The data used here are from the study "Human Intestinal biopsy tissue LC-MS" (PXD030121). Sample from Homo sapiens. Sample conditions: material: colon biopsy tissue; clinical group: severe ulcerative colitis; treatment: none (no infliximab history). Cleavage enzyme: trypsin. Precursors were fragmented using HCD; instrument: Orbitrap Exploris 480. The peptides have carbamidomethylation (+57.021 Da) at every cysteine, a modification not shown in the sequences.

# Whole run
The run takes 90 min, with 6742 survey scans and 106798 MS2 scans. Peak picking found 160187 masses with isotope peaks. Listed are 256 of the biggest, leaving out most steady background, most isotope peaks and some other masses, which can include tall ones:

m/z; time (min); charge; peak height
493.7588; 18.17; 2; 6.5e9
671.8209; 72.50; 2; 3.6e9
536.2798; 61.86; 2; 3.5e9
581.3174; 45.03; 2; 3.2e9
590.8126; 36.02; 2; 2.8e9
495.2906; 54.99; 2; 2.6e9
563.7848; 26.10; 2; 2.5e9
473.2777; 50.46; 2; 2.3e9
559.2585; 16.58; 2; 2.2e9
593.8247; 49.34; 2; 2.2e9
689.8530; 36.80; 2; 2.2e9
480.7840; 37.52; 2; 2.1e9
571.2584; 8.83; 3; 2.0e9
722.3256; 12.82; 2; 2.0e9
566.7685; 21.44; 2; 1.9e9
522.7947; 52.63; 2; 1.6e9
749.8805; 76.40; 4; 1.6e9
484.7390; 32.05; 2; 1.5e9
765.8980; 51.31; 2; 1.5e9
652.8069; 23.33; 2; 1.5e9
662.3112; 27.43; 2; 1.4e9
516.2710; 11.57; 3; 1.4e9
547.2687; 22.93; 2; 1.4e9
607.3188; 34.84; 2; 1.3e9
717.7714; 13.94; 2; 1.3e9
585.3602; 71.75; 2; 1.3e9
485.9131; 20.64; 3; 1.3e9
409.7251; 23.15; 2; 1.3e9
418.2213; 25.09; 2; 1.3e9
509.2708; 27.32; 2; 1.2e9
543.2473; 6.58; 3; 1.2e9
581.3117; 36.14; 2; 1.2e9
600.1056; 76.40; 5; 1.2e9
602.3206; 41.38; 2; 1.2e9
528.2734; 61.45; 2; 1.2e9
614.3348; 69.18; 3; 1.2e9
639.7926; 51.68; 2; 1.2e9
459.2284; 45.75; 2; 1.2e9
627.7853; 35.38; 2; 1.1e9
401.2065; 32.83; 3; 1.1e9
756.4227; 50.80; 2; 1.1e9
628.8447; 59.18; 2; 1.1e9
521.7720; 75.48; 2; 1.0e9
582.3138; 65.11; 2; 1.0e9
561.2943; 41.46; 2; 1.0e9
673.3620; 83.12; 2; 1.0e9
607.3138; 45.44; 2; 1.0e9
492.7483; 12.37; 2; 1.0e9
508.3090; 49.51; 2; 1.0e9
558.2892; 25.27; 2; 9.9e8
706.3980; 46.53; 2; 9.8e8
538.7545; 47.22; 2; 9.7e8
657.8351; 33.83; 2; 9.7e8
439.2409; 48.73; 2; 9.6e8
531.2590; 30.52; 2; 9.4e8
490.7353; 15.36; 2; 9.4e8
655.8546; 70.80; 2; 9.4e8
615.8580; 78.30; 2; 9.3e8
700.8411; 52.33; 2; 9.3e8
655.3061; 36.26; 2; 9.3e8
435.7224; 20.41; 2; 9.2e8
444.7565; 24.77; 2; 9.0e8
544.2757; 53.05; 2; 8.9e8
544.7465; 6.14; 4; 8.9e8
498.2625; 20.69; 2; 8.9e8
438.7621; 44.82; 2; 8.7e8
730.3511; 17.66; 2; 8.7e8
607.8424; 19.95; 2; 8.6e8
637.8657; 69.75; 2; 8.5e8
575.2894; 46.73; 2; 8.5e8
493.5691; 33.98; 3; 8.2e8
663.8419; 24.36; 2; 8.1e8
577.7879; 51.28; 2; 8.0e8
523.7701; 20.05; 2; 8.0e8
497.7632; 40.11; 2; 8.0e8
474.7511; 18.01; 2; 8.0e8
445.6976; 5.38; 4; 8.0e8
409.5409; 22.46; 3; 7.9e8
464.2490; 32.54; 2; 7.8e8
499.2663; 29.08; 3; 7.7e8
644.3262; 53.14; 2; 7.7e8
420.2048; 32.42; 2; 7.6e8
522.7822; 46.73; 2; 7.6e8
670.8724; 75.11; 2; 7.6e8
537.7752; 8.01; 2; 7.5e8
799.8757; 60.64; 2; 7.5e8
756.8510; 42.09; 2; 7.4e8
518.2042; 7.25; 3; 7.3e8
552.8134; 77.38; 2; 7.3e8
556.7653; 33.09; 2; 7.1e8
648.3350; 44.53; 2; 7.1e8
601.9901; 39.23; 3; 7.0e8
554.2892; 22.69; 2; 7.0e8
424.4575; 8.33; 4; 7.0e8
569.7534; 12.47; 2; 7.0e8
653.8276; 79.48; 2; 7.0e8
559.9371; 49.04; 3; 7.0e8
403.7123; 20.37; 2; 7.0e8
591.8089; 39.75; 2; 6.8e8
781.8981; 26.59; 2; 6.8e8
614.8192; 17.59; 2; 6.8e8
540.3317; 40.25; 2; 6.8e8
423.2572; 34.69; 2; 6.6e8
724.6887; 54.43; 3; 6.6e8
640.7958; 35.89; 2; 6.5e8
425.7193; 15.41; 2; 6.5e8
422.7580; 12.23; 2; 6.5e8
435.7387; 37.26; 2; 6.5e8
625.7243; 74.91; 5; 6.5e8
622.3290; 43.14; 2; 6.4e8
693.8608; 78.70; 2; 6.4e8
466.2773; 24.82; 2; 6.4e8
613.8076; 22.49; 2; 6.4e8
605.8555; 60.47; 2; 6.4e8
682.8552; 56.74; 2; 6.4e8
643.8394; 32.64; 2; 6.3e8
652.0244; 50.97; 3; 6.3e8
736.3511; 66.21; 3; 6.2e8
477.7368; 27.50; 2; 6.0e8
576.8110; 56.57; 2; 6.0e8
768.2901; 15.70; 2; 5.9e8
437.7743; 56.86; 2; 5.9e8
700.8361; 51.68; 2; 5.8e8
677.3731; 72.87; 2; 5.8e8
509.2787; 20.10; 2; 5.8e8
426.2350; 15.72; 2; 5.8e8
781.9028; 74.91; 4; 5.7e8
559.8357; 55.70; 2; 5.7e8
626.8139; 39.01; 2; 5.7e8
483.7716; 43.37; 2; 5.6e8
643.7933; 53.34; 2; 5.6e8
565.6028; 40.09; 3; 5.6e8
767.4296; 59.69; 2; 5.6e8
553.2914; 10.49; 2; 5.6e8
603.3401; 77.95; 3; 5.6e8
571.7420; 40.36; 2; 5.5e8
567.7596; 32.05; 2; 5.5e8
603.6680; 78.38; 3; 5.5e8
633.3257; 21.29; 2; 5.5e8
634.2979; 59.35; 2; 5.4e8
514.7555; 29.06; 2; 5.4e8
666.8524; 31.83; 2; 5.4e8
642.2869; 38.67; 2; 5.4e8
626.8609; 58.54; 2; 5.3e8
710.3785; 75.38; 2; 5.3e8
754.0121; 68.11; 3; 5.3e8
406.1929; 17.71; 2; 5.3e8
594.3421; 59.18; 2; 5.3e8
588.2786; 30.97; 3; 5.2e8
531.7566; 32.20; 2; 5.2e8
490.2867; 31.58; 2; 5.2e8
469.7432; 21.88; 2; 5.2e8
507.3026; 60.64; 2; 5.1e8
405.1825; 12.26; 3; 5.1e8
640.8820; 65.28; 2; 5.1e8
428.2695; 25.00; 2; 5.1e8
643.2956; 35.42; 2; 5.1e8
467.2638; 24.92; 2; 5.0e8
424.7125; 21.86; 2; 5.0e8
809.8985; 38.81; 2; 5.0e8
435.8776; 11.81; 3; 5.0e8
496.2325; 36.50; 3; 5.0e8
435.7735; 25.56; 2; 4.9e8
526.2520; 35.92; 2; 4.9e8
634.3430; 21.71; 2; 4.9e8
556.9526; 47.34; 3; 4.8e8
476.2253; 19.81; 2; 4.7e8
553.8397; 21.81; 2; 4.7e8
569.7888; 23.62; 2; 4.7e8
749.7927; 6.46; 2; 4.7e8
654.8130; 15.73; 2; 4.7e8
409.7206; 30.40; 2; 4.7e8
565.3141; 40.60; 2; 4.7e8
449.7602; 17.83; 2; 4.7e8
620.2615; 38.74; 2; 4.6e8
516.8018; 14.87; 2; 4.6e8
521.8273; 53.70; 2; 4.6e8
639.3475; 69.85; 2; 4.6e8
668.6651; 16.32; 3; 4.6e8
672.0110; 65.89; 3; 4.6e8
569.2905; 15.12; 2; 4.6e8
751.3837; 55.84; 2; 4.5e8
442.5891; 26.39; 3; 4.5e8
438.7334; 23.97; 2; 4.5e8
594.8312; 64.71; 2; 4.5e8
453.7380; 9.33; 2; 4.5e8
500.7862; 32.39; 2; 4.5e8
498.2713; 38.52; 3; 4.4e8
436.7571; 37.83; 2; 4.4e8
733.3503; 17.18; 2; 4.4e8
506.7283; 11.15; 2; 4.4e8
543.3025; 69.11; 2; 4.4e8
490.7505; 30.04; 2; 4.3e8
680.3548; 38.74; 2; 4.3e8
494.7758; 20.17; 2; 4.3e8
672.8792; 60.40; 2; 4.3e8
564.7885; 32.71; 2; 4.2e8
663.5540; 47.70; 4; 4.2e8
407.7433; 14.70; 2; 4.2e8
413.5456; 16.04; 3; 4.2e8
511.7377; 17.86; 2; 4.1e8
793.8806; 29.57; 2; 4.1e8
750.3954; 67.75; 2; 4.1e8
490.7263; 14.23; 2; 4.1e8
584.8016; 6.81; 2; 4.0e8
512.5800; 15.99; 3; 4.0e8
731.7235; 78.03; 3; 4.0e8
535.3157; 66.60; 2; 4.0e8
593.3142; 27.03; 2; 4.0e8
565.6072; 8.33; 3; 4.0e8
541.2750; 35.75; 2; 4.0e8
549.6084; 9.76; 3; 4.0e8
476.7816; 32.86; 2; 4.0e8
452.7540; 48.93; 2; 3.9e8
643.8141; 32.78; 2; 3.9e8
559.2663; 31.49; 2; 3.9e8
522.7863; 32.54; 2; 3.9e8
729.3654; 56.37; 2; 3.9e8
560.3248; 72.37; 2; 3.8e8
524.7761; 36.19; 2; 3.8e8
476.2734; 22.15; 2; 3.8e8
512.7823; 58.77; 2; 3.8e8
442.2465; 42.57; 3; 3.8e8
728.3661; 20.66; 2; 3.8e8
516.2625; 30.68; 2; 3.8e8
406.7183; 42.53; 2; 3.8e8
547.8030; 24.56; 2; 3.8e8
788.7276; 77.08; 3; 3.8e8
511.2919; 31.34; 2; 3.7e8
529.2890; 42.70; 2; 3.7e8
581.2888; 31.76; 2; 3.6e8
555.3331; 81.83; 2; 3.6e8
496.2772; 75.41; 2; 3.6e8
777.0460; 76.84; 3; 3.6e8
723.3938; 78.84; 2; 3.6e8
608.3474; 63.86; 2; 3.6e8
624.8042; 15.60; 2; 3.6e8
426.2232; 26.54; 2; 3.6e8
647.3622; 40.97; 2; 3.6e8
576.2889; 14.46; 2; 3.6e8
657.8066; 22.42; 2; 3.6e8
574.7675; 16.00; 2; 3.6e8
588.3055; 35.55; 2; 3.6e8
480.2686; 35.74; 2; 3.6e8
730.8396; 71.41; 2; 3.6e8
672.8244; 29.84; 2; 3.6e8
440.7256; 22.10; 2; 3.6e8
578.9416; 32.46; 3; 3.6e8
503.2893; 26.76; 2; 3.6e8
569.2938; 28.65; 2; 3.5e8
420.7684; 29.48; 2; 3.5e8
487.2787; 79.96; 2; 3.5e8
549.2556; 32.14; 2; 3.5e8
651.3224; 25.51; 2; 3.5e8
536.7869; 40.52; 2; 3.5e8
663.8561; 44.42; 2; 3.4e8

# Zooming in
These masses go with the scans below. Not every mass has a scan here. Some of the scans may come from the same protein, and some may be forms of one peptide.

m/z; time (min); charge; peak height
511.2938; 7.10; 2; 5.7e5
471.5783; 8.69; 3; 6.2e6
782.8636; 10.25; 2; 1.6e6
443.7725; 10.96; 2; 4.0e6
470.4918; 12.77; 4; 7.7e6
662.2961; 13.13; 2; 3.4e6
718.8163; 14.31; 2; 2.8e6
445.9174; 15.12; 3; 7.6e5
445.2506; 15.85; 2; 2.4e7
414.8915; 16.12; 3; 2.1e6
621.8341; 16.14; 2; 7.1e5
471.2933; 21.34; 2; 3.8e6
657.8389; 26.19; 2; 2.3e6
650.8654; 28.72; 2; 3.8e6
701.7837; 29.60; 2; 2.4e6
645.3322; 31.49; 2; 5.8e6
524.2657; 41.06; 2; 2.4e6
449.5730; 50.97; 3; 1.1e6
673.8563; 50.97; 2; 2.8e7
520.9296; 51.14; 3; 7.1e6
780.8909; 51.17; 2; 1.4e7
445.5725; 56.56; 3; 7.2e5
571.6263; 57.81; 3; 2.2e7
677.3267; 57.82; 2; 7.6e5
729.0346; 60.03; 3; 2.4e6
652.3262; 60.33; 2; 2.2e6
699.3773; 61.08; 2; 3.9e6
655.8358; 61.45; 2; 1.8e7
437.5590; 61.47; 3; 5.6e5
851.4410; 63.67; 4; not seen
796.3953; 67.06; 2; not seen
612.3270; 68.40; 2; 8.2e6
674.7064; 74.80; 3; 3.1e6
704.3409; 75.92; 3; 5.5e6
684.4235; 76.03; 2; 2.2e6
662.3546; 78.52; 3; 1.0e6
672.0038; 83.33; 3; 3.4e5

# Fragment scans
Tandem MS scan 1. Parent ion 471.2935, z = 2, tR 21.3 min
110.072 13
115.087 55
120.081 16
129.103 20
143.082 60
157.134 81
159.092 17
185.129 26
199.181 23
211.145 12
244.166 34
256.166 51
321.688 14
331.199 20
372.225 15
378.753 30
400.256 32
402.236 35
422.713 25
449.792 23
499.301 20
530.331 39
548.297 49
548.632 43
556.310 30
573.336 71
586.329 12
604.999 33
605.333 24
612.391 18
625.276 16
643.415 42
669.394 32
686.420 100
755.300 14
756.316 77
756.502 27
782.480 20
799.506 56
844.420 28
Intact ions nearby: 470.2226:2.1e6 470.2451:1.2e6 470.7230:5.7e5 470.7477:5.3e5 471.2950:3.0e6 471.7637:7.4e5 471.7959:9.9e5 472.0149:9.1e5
Possible peptides:
1. AALLK(carb)ASPK - probable, 90%
Fragment matches: 115.087: a2 | 129.103: y1-H2O | 143.082: b2 | 157.134: int. AL-CO | 185.129: int. AL | 244.166: y2 | 256.166: b3 | 331.199: y3 | 400.256: y7++ | 402.236: y4 | 556.310: y5-NH3 | 573.336: y5 | 669.394: y6-NH3 | 686.420: y6 | 782.480: y7-NH3 | 799.506: y7

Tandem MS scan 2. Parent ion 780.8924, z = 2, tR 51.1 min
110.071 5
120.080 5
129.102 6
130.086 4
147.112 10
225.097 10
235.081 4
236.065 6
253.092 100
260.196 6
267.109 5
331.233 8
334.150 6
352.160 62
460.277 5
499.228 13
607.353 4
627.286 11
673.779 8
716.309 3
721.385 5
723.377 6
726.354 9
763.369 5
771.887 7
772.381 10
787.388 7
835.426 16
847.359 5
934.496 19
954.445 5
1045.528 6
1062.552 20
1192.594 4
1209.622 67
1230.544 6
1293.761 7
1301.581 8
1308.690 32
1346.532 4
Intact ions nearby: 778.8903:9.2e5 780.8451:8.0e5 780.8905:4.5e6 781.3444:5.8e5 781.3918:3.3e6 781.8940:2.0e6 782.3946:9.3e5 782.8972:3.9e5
Possible peptides:
1. DHVFQVNNFEALK - secure, 99%
Fragment matches: 110.071: H immonium | 120.080: F immonium | 129.102: y1-H2O | 130.086: y1-NH3 | 147.112: y1 | 225.097: a2 | 235.081: b2-H2O | 253.092: b2 | 260.196: y2 | 331.233: y3 | 334.150: b3-H2O | 352.160: b3 | 460.277: y4 | 499.228: b4 | 627.286: b5 | 721.385: y6 | 723.377: y12++ | 726.354: b6 | 771.887: precursor-H2O++ | 772.381: precursor-NH3++ | 835.426: y7 | 934.496: y8 | 954.445: b8 | 1045.528: y9-NH3 | 1062.552: y9 | 1192.594: y10-NH3 | 1209.622: y10 | 1230.544: b10 | 1301.581: b11 | 1308.690: y11

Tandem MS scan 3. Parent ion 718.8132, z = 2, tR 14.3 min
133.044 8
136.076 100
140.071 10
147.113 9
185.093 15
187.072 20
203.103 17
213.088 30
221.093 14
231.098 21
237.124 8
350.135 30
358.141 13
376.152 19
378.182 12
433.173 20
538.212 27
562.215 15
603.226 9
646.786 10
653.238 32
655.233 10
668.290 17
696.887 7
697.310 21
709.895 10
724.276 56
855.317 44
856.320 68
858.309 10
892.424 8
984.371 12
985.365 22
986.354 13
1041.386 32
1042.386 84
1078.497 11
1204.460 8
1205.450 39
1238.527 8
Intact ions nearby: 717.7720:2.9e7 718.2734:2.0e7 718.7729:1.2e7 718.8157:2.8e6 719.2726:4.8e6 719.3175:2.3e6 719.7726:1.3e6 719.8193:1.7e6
Possible peptides:
1. TPCGEGSK(carb)TWDR - outside chance, 30%
2. other - favoured, 70%
Fragment matches: 133.044: C(cam) immonium | 668.290: y11++ | 892.424: y7 | 1078.497: y9 | 1238.527: y10

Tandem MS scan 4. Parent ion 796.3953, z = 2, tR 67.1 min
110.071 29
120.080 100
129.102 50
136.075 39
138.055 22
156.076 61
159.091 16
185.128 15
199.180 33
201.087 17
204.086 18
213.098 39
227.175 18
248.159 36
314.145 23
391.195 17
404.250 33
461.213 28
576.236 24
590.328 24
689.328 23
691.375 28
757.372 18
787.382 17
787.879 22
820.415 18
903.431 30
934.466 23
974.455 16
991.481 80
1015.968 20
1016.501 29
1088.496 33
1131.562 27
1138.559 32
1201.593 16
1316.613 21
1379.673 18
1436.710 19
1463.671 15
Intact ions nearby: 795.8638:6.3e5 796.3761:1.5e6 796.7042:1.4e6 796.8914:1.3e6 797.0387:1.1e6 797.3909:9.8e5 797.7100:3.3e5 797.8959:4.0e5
Possible peptides:
1. KFDLGQDVIDFTGH - secure, 99%
Fragment matches: 110.071: H immonium | 120.080: F immonium | 156.076: y1 | 213.098: y2 | 314.145: y3 | 391.195: b3 | 461.213: y4 | 576.236: y5 | 689.328: y6 | 787.382: precursor-H2O++ | 787.879: precursor-NH3++ | 903.431: y8 | 1088.496: y10 | 1131.562: b10 | 1201.593: y11 | 1316.613: y12 | 1379.673: b12 | 1436.710: b13 | 1463.671: y13

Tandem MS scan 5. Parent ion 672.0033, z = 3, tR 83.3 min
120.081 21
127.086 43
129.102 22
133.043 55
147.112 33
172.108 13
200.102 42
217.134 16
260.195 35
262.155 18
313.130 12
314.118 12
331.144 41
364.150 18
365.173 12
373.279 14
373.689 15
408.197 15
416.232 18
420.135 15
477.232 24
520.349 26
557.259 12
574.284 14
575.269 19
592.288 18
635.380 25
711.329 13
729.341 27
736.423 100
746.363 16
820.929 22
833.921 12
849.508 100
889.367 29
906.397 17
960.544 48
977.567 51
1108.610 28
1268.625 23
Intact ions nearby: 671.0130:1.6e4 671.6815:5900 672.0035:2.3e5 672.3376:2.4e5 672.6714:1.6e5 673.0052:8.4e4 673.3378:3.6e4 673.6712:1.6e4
Possible peptides:
1. QAMPFK(carb)CMQLTDFILK - probable, 90%
Fragment matches: 120.081: F immonium | 129.102: y1-H2O | 133.043: C(cam) immonium | 147.112: y1 | 172.108: a2 | 200.102: b2 | 260.195: y2 | 313.130: b3-H2O | 314.118: b3-NH3 | 331.144: b3 | 364.150: int. TDF | 365.173: b6-NH3++ | 373.279: y3 | 373.689: b6++ | 416.232: int. PFK(carb) | 420.135: int. CMQ | 477.232: int. LTDF | 520.349: y4 | 557.259: b5-H2O | 575.269: b5 | 635.380: y5 | 729.341: b6-NH3 | 736.423: y6 | 746.363: b6 | 833.921: y13-NH3++ | 849.508: y7 | 889.367: b7-NH3 | 906.397: b7 | 960.544: y8-NH3 | 977.567: y8 | 1108.610: y9 | 1268.625: y10

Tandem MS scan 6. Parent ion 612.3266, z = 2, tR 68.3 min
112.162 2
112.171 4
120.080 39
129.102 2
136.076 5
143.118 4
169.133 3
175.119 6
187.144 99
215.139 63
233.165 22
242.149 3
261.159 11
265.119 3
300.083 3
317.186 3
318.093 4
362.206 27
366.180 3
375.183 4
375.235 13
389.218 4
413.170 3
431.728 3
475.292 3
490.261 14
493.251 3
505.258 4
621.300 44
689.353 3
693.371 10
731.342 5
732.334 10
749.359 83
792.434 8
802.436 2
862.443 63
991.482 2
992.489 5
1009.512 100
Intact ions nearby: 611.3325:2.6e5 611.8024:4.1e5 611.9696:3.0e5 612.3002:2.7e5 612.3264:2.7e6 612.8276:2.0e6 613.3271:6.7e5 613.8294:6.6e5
Possible peptides:
1. TLFIPENSFR - probable, 90%
Fragment matches: 120.080: F immonium | 175.119: y1 | 187.144: a2 | 215.139: b2 | 233.165: int. LF-CO | 261.159: int. LF | 362.206: b3 | 366.180: y6-H2O++ | 375.183: y6++ | 431.728: y7++ | 475.292: b4 | 505.258: y8++ | 731.342: y6-H2O | 732.334: y6-NH3 | 749.359: y6 | 862.443: y7 | 992.489: y8-NH3 | 1009.512: y8

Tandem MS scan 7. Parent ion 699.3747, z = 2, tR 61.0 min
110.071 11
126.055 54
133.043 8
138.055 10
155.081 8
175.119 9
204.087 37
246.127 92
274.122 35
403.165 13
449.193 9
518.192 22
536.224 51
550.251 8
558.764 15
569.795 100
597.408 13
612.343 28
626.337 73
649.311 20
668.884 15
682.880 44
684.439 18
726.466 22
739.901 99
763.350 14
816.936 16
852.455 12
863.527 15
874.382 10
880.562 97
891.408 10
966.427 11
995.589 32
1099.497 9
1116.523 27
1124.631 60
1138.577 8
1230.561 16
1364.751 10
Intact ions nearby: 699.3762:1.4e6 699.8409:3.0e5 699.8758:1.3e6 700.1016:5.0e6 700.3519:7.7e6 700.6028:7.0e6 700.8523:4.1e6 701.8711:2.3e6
Possible peptides:
1. CIEDPVSPIVLR - secure, 99%
Fragment matches: 133.043: a1 | 175.119: y1 | 246.127: a2 | 274.122: b2 | 403.165: b3 | 518.192: b4 | 597.408: y5 | 684.439: y6 | 863.527: y8-NH3 | 880.562: y8 | 995.589: y9 | 1124.631: y10

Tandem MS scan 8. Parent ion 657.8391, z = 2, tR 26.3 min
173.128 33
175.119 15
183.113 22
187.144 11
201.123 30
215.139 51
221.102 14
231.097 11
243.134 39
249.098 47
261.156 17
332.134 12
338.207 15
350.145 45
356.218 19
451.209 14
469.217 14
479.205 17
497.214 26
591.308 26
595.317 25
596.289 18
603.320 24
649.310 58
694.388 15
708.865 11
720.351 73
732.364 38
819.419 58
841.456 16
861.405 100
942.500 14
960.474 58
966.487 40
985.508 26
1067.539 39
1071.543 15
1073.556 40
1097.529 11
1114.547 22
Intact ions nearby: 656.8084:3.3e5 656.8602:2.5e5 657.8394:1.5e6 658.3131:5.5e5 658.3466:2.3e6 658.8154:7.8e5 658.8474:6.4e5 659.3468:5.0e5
Possible peptides:
1. VTEGSFVYK(carb)GGK - probable, 90%
Fragment matches: 173.128: a2 | 183.113: b2-H2O | 201.123: b2 | 261.156: y3 | 595.317: y5 | 694.388: y6 | 720.351: b7 | 841.456: y7 | 985.508: y9 | 1097.529: y10-NH3 | 1114.547: y10

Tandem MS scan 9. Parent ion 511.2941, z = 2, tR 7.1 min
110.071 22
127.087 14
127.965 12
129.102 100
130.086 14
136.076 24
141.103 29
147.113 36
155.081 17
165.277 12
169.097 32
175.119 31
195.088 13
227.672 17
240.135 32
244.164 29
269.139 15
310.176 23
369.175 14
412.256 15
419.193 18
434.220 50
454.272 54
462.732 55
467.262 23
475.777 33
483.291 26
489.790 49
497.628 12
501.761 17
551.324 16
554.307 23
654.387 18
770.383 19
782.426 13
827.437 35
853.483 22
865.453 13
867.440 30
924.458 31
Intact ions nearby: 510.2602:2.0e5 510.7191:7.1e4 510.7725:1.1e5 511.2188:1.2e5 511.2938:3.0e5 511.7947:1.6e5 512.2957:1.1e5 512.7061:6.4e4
Possible peptides:
1. APAQK(carb)APAPK - probable, 90%
Fragment matches: 129.102: y1-H2O | 130.086: y1-NH3 | 141.103: a2 | 147.113: y1 | 169.097: b2 | 240.135: b3 | 244.164: y2 | 412.256: y4 | 467.262: y9-NH3++ | 475.777: y9++ | 483.291: y5 | 654.387: y6 | 853.483: y8

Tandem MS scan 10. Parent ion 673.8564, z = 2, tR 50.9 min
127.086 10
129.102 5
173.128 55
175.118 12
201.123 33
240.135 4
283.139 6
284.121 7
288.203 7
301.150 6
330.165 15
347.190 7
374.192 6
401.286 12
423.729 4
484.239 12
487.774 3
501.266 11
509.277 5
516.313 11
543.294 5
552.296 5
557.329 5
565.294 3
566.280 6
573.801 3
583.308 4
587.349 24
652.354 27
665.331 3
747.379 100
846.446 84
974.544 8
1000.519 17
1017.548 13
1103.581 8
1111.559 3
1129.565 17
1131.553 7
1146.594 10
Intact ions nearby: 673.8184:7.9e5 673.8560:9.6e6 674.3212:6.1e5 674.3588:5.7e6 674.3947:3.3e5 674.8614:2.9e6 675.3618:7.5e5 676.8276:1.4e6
Possible peptides:
1. SLEK(carb)VCADLIR - probable, 90%
Fragment matches: 173.128: a2 | 175.118: y1 | 201.123: b2 | 283.139: int. EK(carb)-H2O | 288.203: y2 | 301.150: int. EK(carb) | 330.165: b3 | 374.192: y6++ | 401.286: y3 | 423.729: y7++ | 484.239: b4-NH3 | 501.266: b4 | 509.277: y8++ | 516.313: y4 | 573.801: y9++ | 583.308: b5-NH3 | 587.349: y5 | 747.379: y6 | 846.446: y7 | 1000.519: y8-NH3 | 1017.548: y8 | 1129.565: y9-NH3 | 1146.594: y9

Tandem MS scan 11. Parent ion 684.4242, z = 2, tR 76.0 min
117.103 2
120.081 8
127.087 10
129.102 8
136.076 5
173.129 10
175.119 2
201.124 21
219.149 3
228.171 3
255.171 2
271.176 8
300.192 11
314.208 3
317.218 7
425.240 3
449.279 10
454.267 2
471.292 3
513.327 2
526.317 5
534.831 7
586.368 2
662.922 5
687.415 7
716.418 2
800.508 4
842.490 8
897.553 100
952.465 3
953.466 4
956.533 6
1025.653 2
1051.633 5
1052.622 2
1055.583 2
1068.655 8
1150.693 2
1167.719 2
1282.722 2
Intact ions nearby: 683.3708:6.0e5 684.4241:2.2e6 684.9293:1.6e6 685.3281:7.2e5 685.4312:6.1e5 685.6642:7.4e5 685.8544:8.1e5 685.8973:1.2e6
Possible peptides:
1. SLVK(carb)PITQLLGR - probable, 90%
Fragment matches: 173.129: a2 | 175.119: y1 | 201.124: b2 | 271.176: int. VK(carb) | 300.192: b3 | 449.279: y8++ | 454.267: b4-NH3 | 471.292: b4 | 526.317: y9-NH3++ | 534.831: y9++ | 586.368: y5 | 687.415: y6 | 800.508: y7 | 897.553: y8 | 1051.633: y9-NH3 | 1068.655: y9 | 1150.693: y10-NH3 | 1167.719: y10

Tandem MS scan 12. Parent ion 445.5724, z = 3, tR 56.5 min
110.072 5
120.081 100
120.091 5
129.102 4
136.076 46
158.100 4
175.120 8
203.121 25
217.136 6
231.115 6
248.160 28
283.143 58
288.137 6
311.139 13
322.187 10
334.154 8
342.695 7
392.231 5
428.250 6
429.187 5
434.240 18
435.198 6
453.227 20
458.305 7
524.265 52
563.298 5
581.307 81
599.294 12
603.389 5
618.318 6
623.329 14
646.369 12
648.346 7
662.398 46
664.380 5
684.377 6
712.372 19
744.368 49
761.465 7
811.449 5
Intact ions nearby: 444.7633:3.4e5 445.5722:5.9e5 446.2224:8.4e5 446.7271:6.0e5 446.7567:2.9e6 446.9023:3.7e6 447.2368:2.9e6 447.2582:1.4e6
Possible peptides:
1. YQHIGLVAMFR - secure, 99%
Fragment matches: 110.072: H immonium | 120.081: F immonium | 136.076: Y immonium | 175.120: y1 | 322.187: y2 | 429.187: b3 | 453.227: y3 | 524.265: y4 | 599.294: b5 | 623.329: y5 | 684.377: a6 | 712.372: b6 | 811.449: b7

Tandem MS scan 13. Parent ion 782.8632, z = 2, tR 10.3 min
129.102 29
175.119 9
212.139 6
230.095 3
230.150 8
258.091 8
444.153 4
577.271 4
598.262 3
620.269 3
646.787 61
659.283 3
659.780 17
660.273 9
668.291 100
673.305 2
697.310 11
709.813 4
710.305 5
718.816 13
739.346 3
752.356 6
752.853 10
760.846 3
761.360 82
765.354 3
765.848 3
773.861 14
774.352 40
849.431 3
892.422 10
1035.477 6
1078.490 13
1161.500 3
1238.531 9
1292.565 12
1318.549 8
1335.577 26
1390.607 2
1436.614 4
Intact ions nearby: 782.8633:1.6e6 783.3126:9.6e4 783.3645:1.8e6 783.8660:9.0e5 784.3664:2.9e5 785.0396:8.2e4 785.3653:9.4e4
Possible peptides:
1. KTPCGEGSK(carb)TWDR - uncertain, 50%
2. other - uncertain, 50%
Fragment matches: 175.119: y1 | 212.139: b2-H2O | 230.095: int. PC-CO | 230.150: b2 | 258.091: int. PC | 444.153: int. PCGE | 577.271: y4 | 659.283: y11-H2O++ | 659.780: y11-NH3++ | 668.291: y11++ | 673.305: b6 | 709.813: y12-H2O++ | 710.305: y12-NH3++ | 718.816: y12++ | 773.861: precursor-H2O++ | 774.352: precursor-NH3++ | 892.422: y7 | 1078.490: y9 | 1238.531: y10 | 1318.549: y11-NH3 | 1335.577: y11 | 1390.607: b12 | 1436.614: y12

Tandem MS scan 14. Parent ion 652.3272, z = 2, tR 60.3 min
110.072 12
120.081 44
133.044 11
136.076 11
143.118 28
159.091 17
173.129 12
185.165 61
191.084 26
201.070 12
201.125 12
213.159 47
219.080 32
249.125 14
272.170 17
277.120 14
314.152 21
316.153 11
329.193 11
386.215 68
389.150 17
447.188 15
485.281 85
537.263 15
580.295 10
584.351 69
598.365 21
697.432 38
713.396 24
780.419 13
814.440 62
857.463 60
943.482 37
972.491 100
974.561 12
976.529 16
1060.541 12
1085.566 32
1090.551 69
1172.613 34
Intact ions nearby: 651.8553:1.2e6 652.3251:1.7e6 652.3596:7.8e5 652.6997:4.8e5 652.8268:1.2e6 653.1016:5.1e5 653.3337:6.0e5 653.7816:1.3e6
Possible peptides:
1. MSLDCLVVGGPR - secure, 99%
Fragment matches: 133.044: C(cam) immonium | 173.129: int. SL-CO | 185.165: int. LV-CO | 191.084: a2 | 201.070: b2-H2O | 201.125: int. SL | 213.159: int. LV | 219.080: b2 | 272.170: y2 | 314.152: b3-H2O | 329.193: y3 | 386.215: y4 | 389.150: int. LDC | 447.188: b4 | 485.281: y5 | 584.351: y6 | 697.432: y7 | 857.463: y8 | 972.491: y9 | 1085.566: y10 | 1172.613: y11

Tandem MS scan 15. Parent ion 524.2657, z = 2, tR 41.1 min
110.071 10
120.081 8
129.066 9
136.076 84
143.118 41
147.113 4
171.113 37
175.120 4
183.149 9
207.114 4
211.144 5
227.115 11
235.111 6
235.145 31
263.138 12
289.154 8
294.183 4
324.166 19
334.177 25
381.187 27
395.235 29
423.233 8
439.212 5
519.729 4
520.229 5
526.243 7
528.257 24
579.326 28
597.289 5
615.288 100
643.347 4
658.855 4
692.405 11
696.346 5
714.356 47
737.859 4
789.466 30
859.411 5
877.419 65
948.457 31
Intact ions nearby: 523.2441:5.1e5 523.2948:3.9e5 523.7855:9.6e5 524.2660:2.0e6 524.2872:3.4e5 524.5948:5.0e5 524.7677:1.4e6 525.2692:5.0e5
Possible peptides:
1. VAYVSFGPHA - secure, 99%
Fragment matches: 110.071: H immonium | 120.081: F immonium | 136.076: Y immonium | 143.118: a2 | 171.113: b2 | 227.115: y2 | 235.145: int. YV-CO | 263.138: int. YV | 324.166: y3 | 334.177: b3 | 381.187: y4 | 439.212: y8++ | 528.257: y5 | 615.288: y6 | 696.346: y7-H2O | 714.356: y7 | 859.411: y8-H2O | 877.419: y8 | 948.457: y9

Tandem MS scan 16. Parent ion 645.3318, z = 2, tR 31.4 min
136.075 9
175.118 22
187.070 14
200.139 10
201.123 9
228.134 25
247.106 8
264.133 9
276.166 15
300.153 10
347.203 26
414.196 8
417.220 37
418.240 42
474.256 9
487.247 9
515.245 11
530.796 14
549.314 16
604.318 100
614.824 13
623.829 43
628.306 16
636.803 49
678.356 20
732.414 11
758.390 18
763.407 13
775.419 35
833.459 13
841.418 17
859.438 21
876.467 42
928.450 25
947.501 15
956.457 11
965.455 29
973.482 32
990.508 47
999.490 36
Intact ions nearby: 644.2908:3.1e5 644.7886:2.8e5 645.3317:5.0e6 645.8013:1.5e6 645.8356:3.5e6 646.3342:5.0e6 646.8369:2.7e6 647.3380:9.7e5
Possible peptides:
1. ADINTK(carb)WAATR - probable, 90%
Fragment matches: 175.118: y1 | 187.070: b2 | 200.139: int. IN-CO | 228.134: int. IN | 276.166: y2 | 300.153: b3 | 347.203: y3 | 414.196: b4 | 418.240: y4 | 487.247: y8-NH3++ | 515.245: b5 | 604.318: y5 | 758.390: y6-NH3 | 775.419: y6 | 859.438: y7-NH3 | 876.467: y7 | 973.482: y8-NH3 | 990.508: y8

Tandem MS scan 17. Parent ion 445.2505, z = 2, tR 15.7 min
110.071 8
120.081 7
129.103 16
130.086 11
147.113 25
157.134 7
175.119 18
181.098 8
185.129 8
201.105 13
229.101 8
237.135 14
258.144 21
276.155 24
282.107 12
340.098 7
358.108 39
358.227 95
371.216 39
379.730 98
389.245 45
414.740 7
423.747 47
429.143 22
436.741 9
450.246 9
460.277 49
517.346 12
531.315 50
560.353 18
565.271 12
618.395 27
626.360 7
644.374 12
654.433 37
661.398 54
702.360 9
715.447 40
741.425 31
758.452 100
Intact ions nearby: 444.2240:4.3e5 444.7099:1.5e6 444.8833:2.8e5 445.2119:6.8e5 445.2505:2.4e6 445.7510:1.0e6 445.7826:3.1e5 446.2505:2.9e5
Possible peptides:
1. MPTK(carb)TLR - probable, 90%
Fragment matches: 175.119: y1 | 201.105: a2 | 229.101: b2 | 371.216: y6-NH3++ | 379.730: y6++ | 436.741: precursor-NH3++ | 560.353: y4 | 644.374: y5-NH3 | 661.398: y5 | 741.425: y6-NH3 | 758.452: y6

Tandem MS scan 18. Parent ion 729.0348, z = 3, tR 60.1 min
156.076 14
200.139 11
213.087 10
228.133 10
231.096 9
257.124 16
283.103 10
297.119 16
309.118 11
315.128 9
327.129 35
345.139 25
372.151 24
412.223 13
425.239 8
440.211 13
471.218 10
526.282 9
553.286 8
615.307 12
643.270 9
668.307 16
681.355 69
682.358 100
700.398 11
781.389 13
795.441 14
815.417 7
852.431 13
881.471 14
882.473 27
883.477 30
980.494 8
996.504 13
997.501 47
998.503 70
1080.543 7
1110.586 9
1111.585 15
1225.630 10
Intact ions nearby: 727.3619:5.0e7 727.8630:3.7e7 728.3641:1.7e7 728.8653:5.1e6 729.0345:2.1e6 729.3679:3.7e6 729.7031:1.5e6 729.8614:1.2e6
Possible peptides:
1. EGQIQSVVTYDLALDSGRPH - probable, 90%
Fragment matches: 156.076: y1 | 297.119: b3-H2O | 315.128: b3 | 553.286: y5 | 668.307: y6 | 781.389: y7 | 815.417: y15++ | 852.431: y8 | 1080.543: y10

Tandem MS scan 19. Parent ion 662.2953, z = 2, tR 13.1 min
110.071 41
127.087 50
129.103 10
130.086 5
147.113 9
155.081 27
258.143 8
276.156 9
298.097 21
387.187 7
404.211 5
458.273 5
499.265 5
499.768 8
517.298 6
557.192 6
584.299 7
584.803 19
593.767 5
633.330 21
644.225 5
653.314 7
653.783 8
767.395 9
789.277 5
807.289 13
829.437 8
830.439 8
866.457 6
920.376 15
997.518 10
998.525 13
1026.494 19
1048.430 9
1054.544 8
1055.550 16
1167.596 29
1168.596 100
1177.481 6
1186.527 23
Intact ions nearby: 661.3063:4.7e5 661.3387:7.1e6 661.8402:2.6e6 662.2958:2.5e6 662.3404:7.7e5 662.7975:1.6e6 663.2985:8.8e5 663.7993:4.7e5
Possible peptides:
1. HCCVSYLQEK - secure, 99%
Fragment matches: 110.071: H immonium | 129.103: y1-H2O | 130.086: y1-NH3 | 147.113: y1 | 258.143: y2-H2O | 276.156: y2 | 298.097: b2 | 387.187: y3-NH3 | 404.211: y3 | 517.298: y4 | 557.192: b4 | 593.767: y9++ | 644.225: b5 | 653.783: precursor-NH3++ | 767.395: y6 | 789.277: b6-H2O | 807.289: b6 | 866.457: y7 | 920.376: b7 | 1026.494: y8 | 1048.430: b8 | 1177.481: b9 | 1186.527: y9

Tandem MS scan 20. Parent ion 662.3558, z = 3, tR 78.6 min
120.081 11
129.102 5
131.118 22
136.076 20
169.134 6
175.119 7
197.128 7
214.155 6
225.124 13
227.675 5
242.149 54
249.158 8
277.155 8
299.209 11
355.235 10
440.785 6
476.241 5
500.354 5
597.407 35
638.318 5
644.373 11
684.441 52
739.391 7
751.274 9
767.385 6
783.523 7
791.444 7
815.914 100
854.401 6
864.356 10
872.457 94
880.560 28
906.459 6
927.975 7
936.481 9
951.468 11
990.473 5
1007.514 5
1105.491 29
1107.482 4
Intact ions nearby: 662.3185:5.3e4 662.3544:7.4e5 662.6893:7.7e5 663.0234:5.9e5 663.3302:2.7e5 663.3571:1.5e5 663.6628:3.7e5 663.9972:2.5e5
Relative to scan 7, this peptide measures about 587.31 Da heavier. The peaks in common include scan 7's y1, y5, y6 and y8. Shifted by that mass: that scan's b3 to 990.473 (b8 here), b4 to 1105.491 (b9 here).
Possible peptides:
1. LQLPNCIEDPVSPIVLR plus a sodium ion in place of a proton (+21.982 Da), site not determined - probable, 90%
Fragment matches: 169.134: int. PV-CO | 175.119: y1 | 197.128: int. PV | 214.155: a2 | 225.124: b2-NH3 | 242.149: b2 | 299.209: y5++ | 355.235: b3 | 440.785: y8++ | 500.354: y4 | 597.407: y5 | 684.441: y6 | 767.385: y13++ | 815.914: y14++ | 872.457: y15++ | 880.560: y8 | 927.975: y16-NH3++ | 936.481: y16++ | 990.473: b8 | 1105.491: b9

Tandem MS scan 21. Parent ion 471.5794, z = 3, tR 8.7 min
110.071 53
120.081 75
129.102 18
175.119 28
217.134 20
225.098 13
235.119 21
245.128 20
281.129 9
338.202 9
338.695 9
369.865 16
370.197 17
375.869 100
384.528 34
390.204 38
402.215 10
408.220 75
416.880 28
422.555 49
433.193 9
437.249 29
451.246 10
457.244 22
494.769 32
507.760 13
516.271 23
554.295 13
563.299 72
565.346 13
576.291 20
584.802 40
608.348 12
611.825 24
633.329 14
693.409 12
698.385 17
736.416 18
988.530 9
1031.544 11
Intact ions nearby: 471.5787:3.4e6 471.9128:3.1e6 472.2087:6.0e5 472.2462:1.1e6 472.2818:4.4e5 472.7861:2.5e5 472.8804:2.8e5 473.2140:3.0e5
Possible peptides:
1. FPHSAHQK(carb)YVR - uncertain, 55%
2. (carb)-FPHSAHQKYVR - outside chance, 5%
3. other - uncertain, 40%
Fragment matches (best match): 110.071: H immonium | 120.081: F immonium | 175.119: y1 | 217.134: a2 | 245.128: b2 | 390.204: y9+++ | 422.555: y10+++ | 433.193: int. HSAH | 437.249: y3 | 507.760: y8-NH3++ | 516.271: y8++ | 576.291: y9-NH3++ | 584.802: y9++ | 608.348: y4 | 633.329: y10++ | 736.416: y5 | 1031.544: y8

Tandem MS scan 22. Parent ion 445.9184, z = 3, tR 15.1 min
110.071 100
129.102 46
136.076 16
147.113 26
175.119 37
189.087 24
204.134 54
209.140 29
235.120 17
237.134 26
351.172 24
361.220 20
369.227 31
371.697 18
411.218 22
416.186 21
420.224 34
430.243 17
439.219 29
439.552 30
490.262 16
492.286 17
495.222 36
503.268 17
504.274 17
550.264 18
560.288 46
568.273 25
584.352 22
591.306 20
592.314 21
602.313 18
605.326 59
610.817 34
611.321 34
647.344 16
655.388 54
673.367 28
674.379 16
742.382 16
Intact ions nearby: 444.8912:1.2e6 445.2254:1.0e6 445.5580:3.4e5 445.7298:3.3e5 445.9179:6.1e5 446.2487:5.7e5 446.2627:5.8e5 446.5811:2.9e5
Possible peptides:
1. QE(-h2o)LNTIASKPPR - favoured, 75%
2. QELNT(-h2o)IASKPPR - outside chance, 10%
3. other - outside chance, 15%
Fragment matches (best match): 175.119: y1 | 369.227: y3 | 492.286: y9++ | 550.264: b5-H2O | 568.273: b5 | 584.352: y5 | 655.388: y6

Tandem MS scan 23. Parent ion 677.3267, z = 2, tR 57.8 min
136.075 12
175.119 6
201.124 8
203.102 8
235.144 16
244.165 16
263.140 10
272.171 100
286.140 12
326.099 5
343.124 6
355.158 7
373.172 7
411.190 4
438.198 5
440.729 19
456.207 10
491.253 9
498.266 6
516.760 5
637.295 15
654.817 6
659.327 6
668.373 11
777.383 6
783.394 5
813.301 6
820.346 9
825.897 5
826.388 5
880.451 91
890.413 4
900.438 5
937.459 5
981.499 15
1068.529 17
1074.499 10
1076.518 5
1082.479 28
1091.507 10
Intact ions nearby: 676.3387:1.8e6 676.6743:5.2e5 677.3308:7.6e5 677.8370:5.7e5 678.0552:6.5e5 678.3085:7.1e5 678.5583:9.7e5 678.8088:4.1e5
Possible peptides:
1. YVANFDEKDPR - uncertain, 40%
2. other - uncertain, 60%
Fragment matches: 136.075: Y immonium | 175.119: y1 | 235.144: a2 | 263.140: b2 | 272.171: y2 | 373.172: int. DEK | 498.266: y4-NH3 | 1082.479: b9 | 1091.507: y9

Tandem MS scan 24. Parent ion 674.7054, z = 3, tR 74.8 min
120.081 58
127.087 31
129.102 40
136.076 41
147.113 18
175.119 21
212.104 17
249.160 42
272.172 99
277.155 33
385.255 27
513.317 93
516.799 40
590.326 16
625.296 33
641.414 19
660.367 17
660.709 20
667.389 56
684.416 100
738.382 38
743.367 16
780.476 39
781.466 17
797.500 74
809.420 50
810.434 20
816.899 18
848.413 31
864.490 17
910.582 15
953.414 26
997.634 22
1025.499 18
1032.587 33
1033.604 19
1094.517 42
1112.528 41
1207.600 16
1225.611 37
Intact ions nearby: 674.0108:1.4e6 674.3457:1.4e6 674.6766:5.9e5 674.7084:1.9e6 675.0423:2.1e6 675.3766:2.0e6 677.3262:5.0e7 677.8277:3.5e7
Possible peptides:
1. KYDAFLASESLIK(carb)QIPR - probable, 90%
Fragment matches: 120.081: F immonium | 136.076: Y immonium | 175.119: y1 | 272.172: y2 | 385.255: y3 | 513.317: y4 | 625.296: b5 | 667.389: y5-NH3 | 684.416: y5 | 738.382: b6 | 780.476: y6-NH3 | 797.500: y6 | 809.420: b7 | 910.582: y7 | 1025.499: b9 | 1094.517: b10-H2O | 1112.528: b10 | 1207.600: b11-H2O | 1225.611: b11

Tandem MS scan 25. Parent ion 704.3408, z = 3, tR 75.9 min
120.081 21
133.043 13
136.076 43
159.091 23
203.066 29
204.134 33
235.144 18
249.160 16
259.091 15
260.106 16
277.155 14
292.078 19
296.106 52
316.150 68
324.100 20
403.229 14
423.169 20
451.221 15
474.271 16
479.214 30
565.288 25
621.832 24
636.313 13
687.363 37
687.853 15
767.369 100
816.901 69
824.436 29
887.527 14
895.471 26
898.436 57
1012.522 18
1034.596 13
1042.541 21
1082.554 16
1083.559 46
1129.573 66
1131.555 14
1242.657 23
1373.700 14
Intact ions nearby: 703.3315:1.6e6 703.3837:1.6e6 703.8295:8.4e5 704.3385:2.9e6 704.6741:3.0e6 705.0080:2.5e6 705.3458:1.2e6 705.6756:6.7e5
Possible peptides:
1. SDIYVCMISFAHNVAAQGK - secure, 99%
Fragment matches: 120.081: F immonium | 133.043: C(cam) immonium | 136.076: Y immonium | 203.066: b2 | 204.134: y2 | 249.160: int. IY-CO | 260.106: int. VC | 277.155: int. IY | 292.078: int. CM | 316.150: b3 | 403.229: y4 | 423.169: int. YVC | 451.221: a4 | 474.271: y5 | 479.214: b4 | 565.288: y11++ | 621.832: y12++ | 767.369: y14++ | 816.901: y15++ | 824.436: y8 | 895.471: y9 | 898.436: y16++ | 1042.541: y10 | 1129.573: y11 | 1242.657: y12 | 1373.700: y13

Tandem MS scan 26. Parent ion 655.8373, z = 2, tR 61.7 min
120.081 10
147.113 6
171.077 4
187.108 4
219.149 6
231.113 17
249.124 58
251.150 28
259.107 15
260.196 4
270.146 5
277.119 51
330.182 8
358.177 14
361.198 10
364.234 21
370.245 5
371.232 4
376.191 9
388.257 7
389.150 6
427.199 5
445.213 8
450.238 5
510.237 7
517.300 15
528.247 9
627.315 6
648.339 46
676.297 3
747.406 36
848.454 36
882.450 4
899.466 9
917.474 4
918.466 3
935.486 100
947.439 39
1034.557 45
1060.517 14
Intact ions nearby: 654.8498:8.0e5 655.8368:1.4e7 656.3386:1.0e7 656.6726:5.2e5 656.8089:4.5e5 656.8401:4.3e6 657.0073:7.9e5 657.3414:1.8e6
Possible peptides:
1. EFVSTVMEQLK - secure, 99%
Fragment matches: 120.081: F immonium | 147.113: y1 | 187.108: int. VS | 249.124: a2 | 259.107: b2-H2O | 260.196: y2 | 277.119: b2 | 358.177: b3-H2O | 370.245: y3-H2O | 371.232: y3-NH3 | 376.191: b3 | 388.257: y3 | 389.150: int. MEQ | 445.213: b4-H2O | 517.300: y4 | 648.339: y5 | 747.406: y6 | 848.454: y7 | 917.474: y8-H2O | 918.466: y8-NH3 | 935.486: y8 | 1034.557: y9

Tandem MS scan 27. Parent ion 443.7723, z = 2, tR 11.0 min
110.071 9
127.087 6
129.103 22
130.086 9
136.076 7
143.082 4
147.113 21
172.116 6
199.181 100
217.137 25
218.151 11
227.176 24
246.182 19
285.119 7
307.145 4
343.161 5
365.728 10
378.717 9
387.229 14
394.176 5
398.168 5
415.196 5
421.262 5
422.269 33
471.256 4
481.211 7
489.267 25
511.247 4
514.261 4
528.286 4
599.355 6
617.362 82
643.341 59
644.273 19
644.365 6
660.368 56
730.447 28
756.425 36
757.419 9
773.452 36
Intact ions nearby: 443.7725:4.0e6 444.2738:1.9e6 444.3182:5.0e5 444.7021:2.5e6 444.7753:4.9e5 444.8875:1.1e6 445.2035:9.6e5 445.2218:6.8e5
Possible peptides:
1. IIK(carb)NEVK - probable, 90%
Fragment matches: 129.103: y1-H2O | 130.086: y1-NH3 | 147.113: y1 | 199.181: a2 | 227.176: b2 | 246.182: y2 | 343.161: int. NEV | 378.717: y6-NH3++ | 387.229: y6++ | 415.196: int. K(carb)NE | 471.256: y4-H2O | 489.267: y4 | 514.261: int. K(carb)NEV | 643.341: y5-NH3 | 660.368: y5 | 756.425: y6-NH3 | 773.452: y6

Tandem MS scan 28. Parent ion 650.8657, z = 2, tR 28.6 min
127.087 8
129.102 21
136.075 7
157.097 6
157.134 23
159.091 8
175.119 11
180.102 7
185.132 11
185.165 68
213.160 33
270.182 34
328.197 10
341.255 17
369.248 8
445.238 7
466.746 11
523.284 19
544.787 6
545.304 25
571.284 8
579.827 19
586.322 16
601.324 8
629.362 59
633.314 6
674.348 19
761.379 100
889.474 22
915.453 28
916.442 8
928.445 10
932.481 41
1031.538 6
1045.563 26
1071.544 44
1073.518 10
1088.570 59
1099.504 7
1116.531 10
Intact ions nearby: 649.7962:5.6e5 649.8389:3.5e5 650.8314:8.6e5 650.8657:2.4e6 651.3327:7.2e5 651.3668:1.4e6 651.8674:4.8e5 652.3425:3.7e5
Possible peptides:
1. VIGVK(carb)SEGEIAR - probable, 90%
Fragment matches: 129.102: int. GV-CO | 157.097: int. GV | 175.119: y1 | 185.165: a2 | 213.160: b2 | 270.182: b3 | 328.197: int. GVK(carb) | 341.255: a4 | 369.248: b4 | 466.746: y8++ | 544.787: y10++ | 545.304: y5 | 601.324: y11++ | 674.348: y6 | 761.379: y7 | 915.453: y8-NH3 | 932.481: y8 | 1031.538: y9 | 1071.544: y10-NH3 | 1088.570: y10

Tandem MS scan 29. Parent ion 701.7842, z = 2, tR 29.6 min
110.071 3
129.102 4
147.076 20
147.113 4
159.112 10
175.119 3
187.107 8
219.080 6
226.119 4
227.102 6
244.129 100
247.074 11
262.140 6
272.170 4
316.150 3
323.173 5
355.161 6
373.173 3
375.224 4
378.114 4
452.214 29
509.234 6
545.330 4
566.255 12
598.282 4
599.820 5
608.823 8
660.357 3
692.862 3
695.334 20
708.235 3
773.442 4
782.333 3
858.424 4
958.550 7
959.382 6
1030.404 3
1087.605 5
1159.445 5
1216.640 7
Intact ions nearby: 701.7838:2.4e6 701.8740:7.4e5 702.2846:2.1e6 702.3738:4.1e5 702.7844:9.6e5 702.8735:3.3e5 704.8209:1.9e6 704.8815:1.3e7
Possible peptides:
1. DMMSEGGPPGAEPQ - secure, 99%
Fragment matches: 147.076: y1 | 219.080: a2 | 226.119: y2-H2O | 227.102: y2-NH3 | 244.129: y2 | 247.074: b2 | 323.173: int. PPGA | 355.161: y3-H2O | 373.173: y3 | 378.114: b3 | 452.214: int. PPGAE | 598.282: y6 | 695.334: y7 | 708.235: b7 | 1030.404: b11 | 1159.445: b12

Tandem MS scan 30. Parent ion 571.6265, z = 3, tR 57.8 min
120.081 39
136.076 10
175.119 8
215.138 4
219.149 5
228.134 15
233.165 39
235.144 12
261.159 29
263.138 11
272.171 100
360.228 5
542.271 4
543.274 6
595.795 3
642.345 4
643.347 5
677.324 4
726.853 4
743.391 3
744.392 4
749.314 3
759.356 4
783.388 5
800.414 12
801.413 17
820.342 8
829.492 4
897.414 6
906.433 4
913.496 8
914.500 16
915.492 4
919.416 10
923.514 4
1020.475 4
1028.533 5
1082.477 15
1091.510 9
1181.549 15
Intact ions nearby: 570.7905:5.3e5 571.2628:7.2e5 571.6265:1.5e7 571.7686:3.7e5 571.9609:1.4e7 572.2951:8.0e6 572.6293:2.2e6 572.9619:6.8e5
Possible peptides:
1. FLVYVANFDEKDPR - secure, 99%
Fragment matches: 120.081: F immonium | 136.076: Y immonium | 175.119: y1 | 233.165: a2 | 235.144: int. VY-CO | 261.159: b2 | 263.138: int. VY | 272.171: y2 | 360.228: b3 | 595.795: y10++ | 677.324: y11++ | 726.853: y12++ | 759.356: y6 | 906.433: y7 | 1020.475: y8 | 1091.510: y9 | 1181.549: b10-NH3

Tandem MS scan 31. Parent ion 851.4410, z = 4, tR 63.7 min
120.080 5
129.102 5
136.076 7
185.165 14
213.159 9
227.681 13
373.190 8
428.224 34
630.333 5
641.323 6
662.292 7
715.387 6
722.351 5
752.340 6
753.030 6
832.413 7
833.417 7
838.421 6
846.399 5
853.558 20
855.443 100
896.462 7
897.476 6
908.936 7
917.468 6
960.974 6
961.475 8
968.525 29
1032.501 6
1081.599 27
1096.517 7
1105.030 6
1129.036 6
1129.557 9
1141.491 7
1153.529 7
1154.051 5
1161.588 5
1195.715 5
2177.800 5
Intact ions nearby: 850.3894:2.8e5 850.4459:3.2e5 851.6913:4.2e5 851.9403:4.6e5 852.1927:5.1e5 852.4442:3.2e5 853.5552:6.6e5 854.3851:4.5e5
Possible peptides: no peptide assigned

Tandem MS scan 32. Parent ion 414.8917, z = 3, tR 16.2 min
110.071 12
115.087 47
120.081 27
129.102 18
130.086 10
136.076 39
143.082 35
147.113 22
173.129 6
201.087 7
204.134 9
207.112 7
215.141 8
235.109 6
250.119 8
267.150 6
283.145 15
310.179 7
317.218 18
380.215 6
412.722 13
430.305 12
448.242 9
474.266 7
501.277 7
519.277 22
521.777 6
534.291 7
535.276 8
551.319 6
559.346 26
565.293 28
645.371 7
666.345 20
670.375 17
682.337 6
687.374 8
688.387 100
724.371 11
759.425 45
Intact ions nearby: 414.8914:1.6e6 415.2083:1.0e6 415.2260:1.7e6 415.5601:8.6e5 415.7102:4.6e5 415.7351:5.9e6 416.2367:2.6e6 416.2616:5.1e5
Compared with scan 25, the neutral mass is about 868.35 Da lighter. Recurring here: that scan's y2, y5 and y11++.
Possible peptides:
1. ISFAHNVAAQGK - secure, 99%
Fragment matches: 110.071: H immonium | 120.081: F immonium | 129.102: y1-H2O | 130.086: y1-NH3 | 147.113: y1 | 173.129: a2 | 204.134: y2 | 412.722: y8++ | 448.242: y9++ | 474.266: y5 | 521.777: y10++ | 565.293: y11++ | 687.374: y7

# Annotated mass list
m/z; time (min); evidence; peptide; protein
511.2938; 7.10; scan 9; APAQK(carb)APAPK; RPL14
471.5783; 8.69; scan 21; FPHSAHQK(carb)YVR (uncertain); RPL14, if the peptide is right
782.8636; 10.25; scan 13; KTPCGEGSK(carb)TWDR (uncertain); RPS20, if the peptide is right
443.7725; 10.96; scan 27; IIK(carb)NEVK; RPL14
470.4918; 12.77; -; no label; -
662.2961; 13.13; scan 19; HCCVSYLQEK; FBLN2
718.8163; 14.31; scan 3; TPCGEGSK(carb)TWDR (only a guess); RPS20, if the peptide is right
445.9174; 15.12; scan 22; QE(-h2o)LNTIASKPPR (site uncertain); ITGAM
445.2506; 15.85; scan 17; MPTK(carb)TLR; RPS20
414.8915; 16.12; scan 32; ISFAHNVAAQGK; GDI2
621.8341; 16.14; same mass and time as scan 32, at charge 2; ISFAHNVAAQGK; GDI2
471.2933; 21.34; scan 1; AALLK(carb)ASPK; RPL14
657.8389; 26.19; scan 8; VTEGSFVYK(carb)GGK; GDI2
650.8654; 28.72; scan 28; VIGVK(carb)SEGEIAR; GDI2
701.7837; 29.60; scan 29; DMMSEGGPPGAEPQ; ITGAM
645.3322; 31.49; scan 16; ADINTK(carb)WAATR; RPL14
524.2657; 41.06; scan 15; VAYVSFGPHA; RPL14
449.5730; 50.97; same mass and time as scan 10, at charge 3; SLEK(carb)VCADLIR; RPS20
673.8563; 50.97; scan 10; SLEK(carb)VCADLIR; RPS20
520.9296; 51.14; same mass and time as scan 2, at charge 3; DHVFQVNNFEALK; ITGAM
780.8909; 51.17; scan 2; DHVFQVNNFEALK; ITGAM
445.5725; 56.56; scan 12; YQHIGLVAMFR; ITGAM
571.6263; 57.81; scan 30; FLVYVANFDEKDPR; GDI2
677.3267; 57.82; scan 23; YVANFDEKDPR (only a guess); GDI2, if the peptide is right
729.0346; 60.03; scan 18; EGQIQSVVTYDLALDSGRPH; ITGAM
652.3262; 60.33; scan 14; MSLDCLVVGGPR; ITGAM
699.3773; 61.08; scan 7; CIEDPVSPIVLR; ITGAM
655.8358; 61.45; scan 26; EFVSTVMEQLK; ITGAM
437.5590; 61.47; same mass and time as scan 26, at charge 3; EFVSTVMEQLK; ITGAM
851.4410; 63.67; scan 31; no label; -
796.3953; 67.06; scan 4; KFDLGQDVIDFTGH; GDI2 (or a close relative)
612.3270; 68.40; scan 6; TLFIPENSFR; ASH1L
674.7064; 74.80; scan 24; KYDAFLASESLIK(carb)QIPR; RPL10A
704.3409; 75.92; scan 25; SDIYVCMISFAHNVAAQGK; GDI2
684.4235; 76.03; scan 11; SLVK(carb)PITQLLGR; ITGAM
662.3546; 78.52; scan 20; LQLPNCIEDPVSPIVLR and a sodium ion in place of a proton (+21.982 Da), position not fixed by the fragments; ITGAM
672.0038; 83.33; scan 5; QAMPFK(carb)CMQLTDFILK; RPL14

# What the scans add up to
- Scans 1, 5, 9, 15, 16 and 27: 6 peptides of Large ribosomal subunit protein eL14 (RPL14, P50914). These scans cover residues 12-21, 48-63, 80-90, 122-128, 133-141 and 200-209 of its 215 residues. Scan 21 may belong here too.
- Scans 2, 7, 11, 12, 14, 18, 20, 22, 26 and 29: 10 peptides of Integrin alpha-M (ITGAM, P11215). These scans cover residues 171-181, 213-224, 298-322, 426-436, 667-686, 716-732, 787-798 and 1139-1152 of its 1152 residues.
- Scans 4, 8, 25, 28, 30 and 32: 6 peptides of Rab GDP dissociation inhibitor beta (GDI2, P50395). These scans cover residues 104-115, 143-156, 174-187, 265-276 and 330-348 of its 445 residues. 1 of the peptides could also come from a close relative. Scan 23 may belong here too.
- Scans 10 and 17: 2 peptides of Small ribosomal subunit protein uS10 (RPS20, P60866). These scans cover residues 31-41 and 56-62 of its 119 residues. Scans 3 and 13 may belong here too.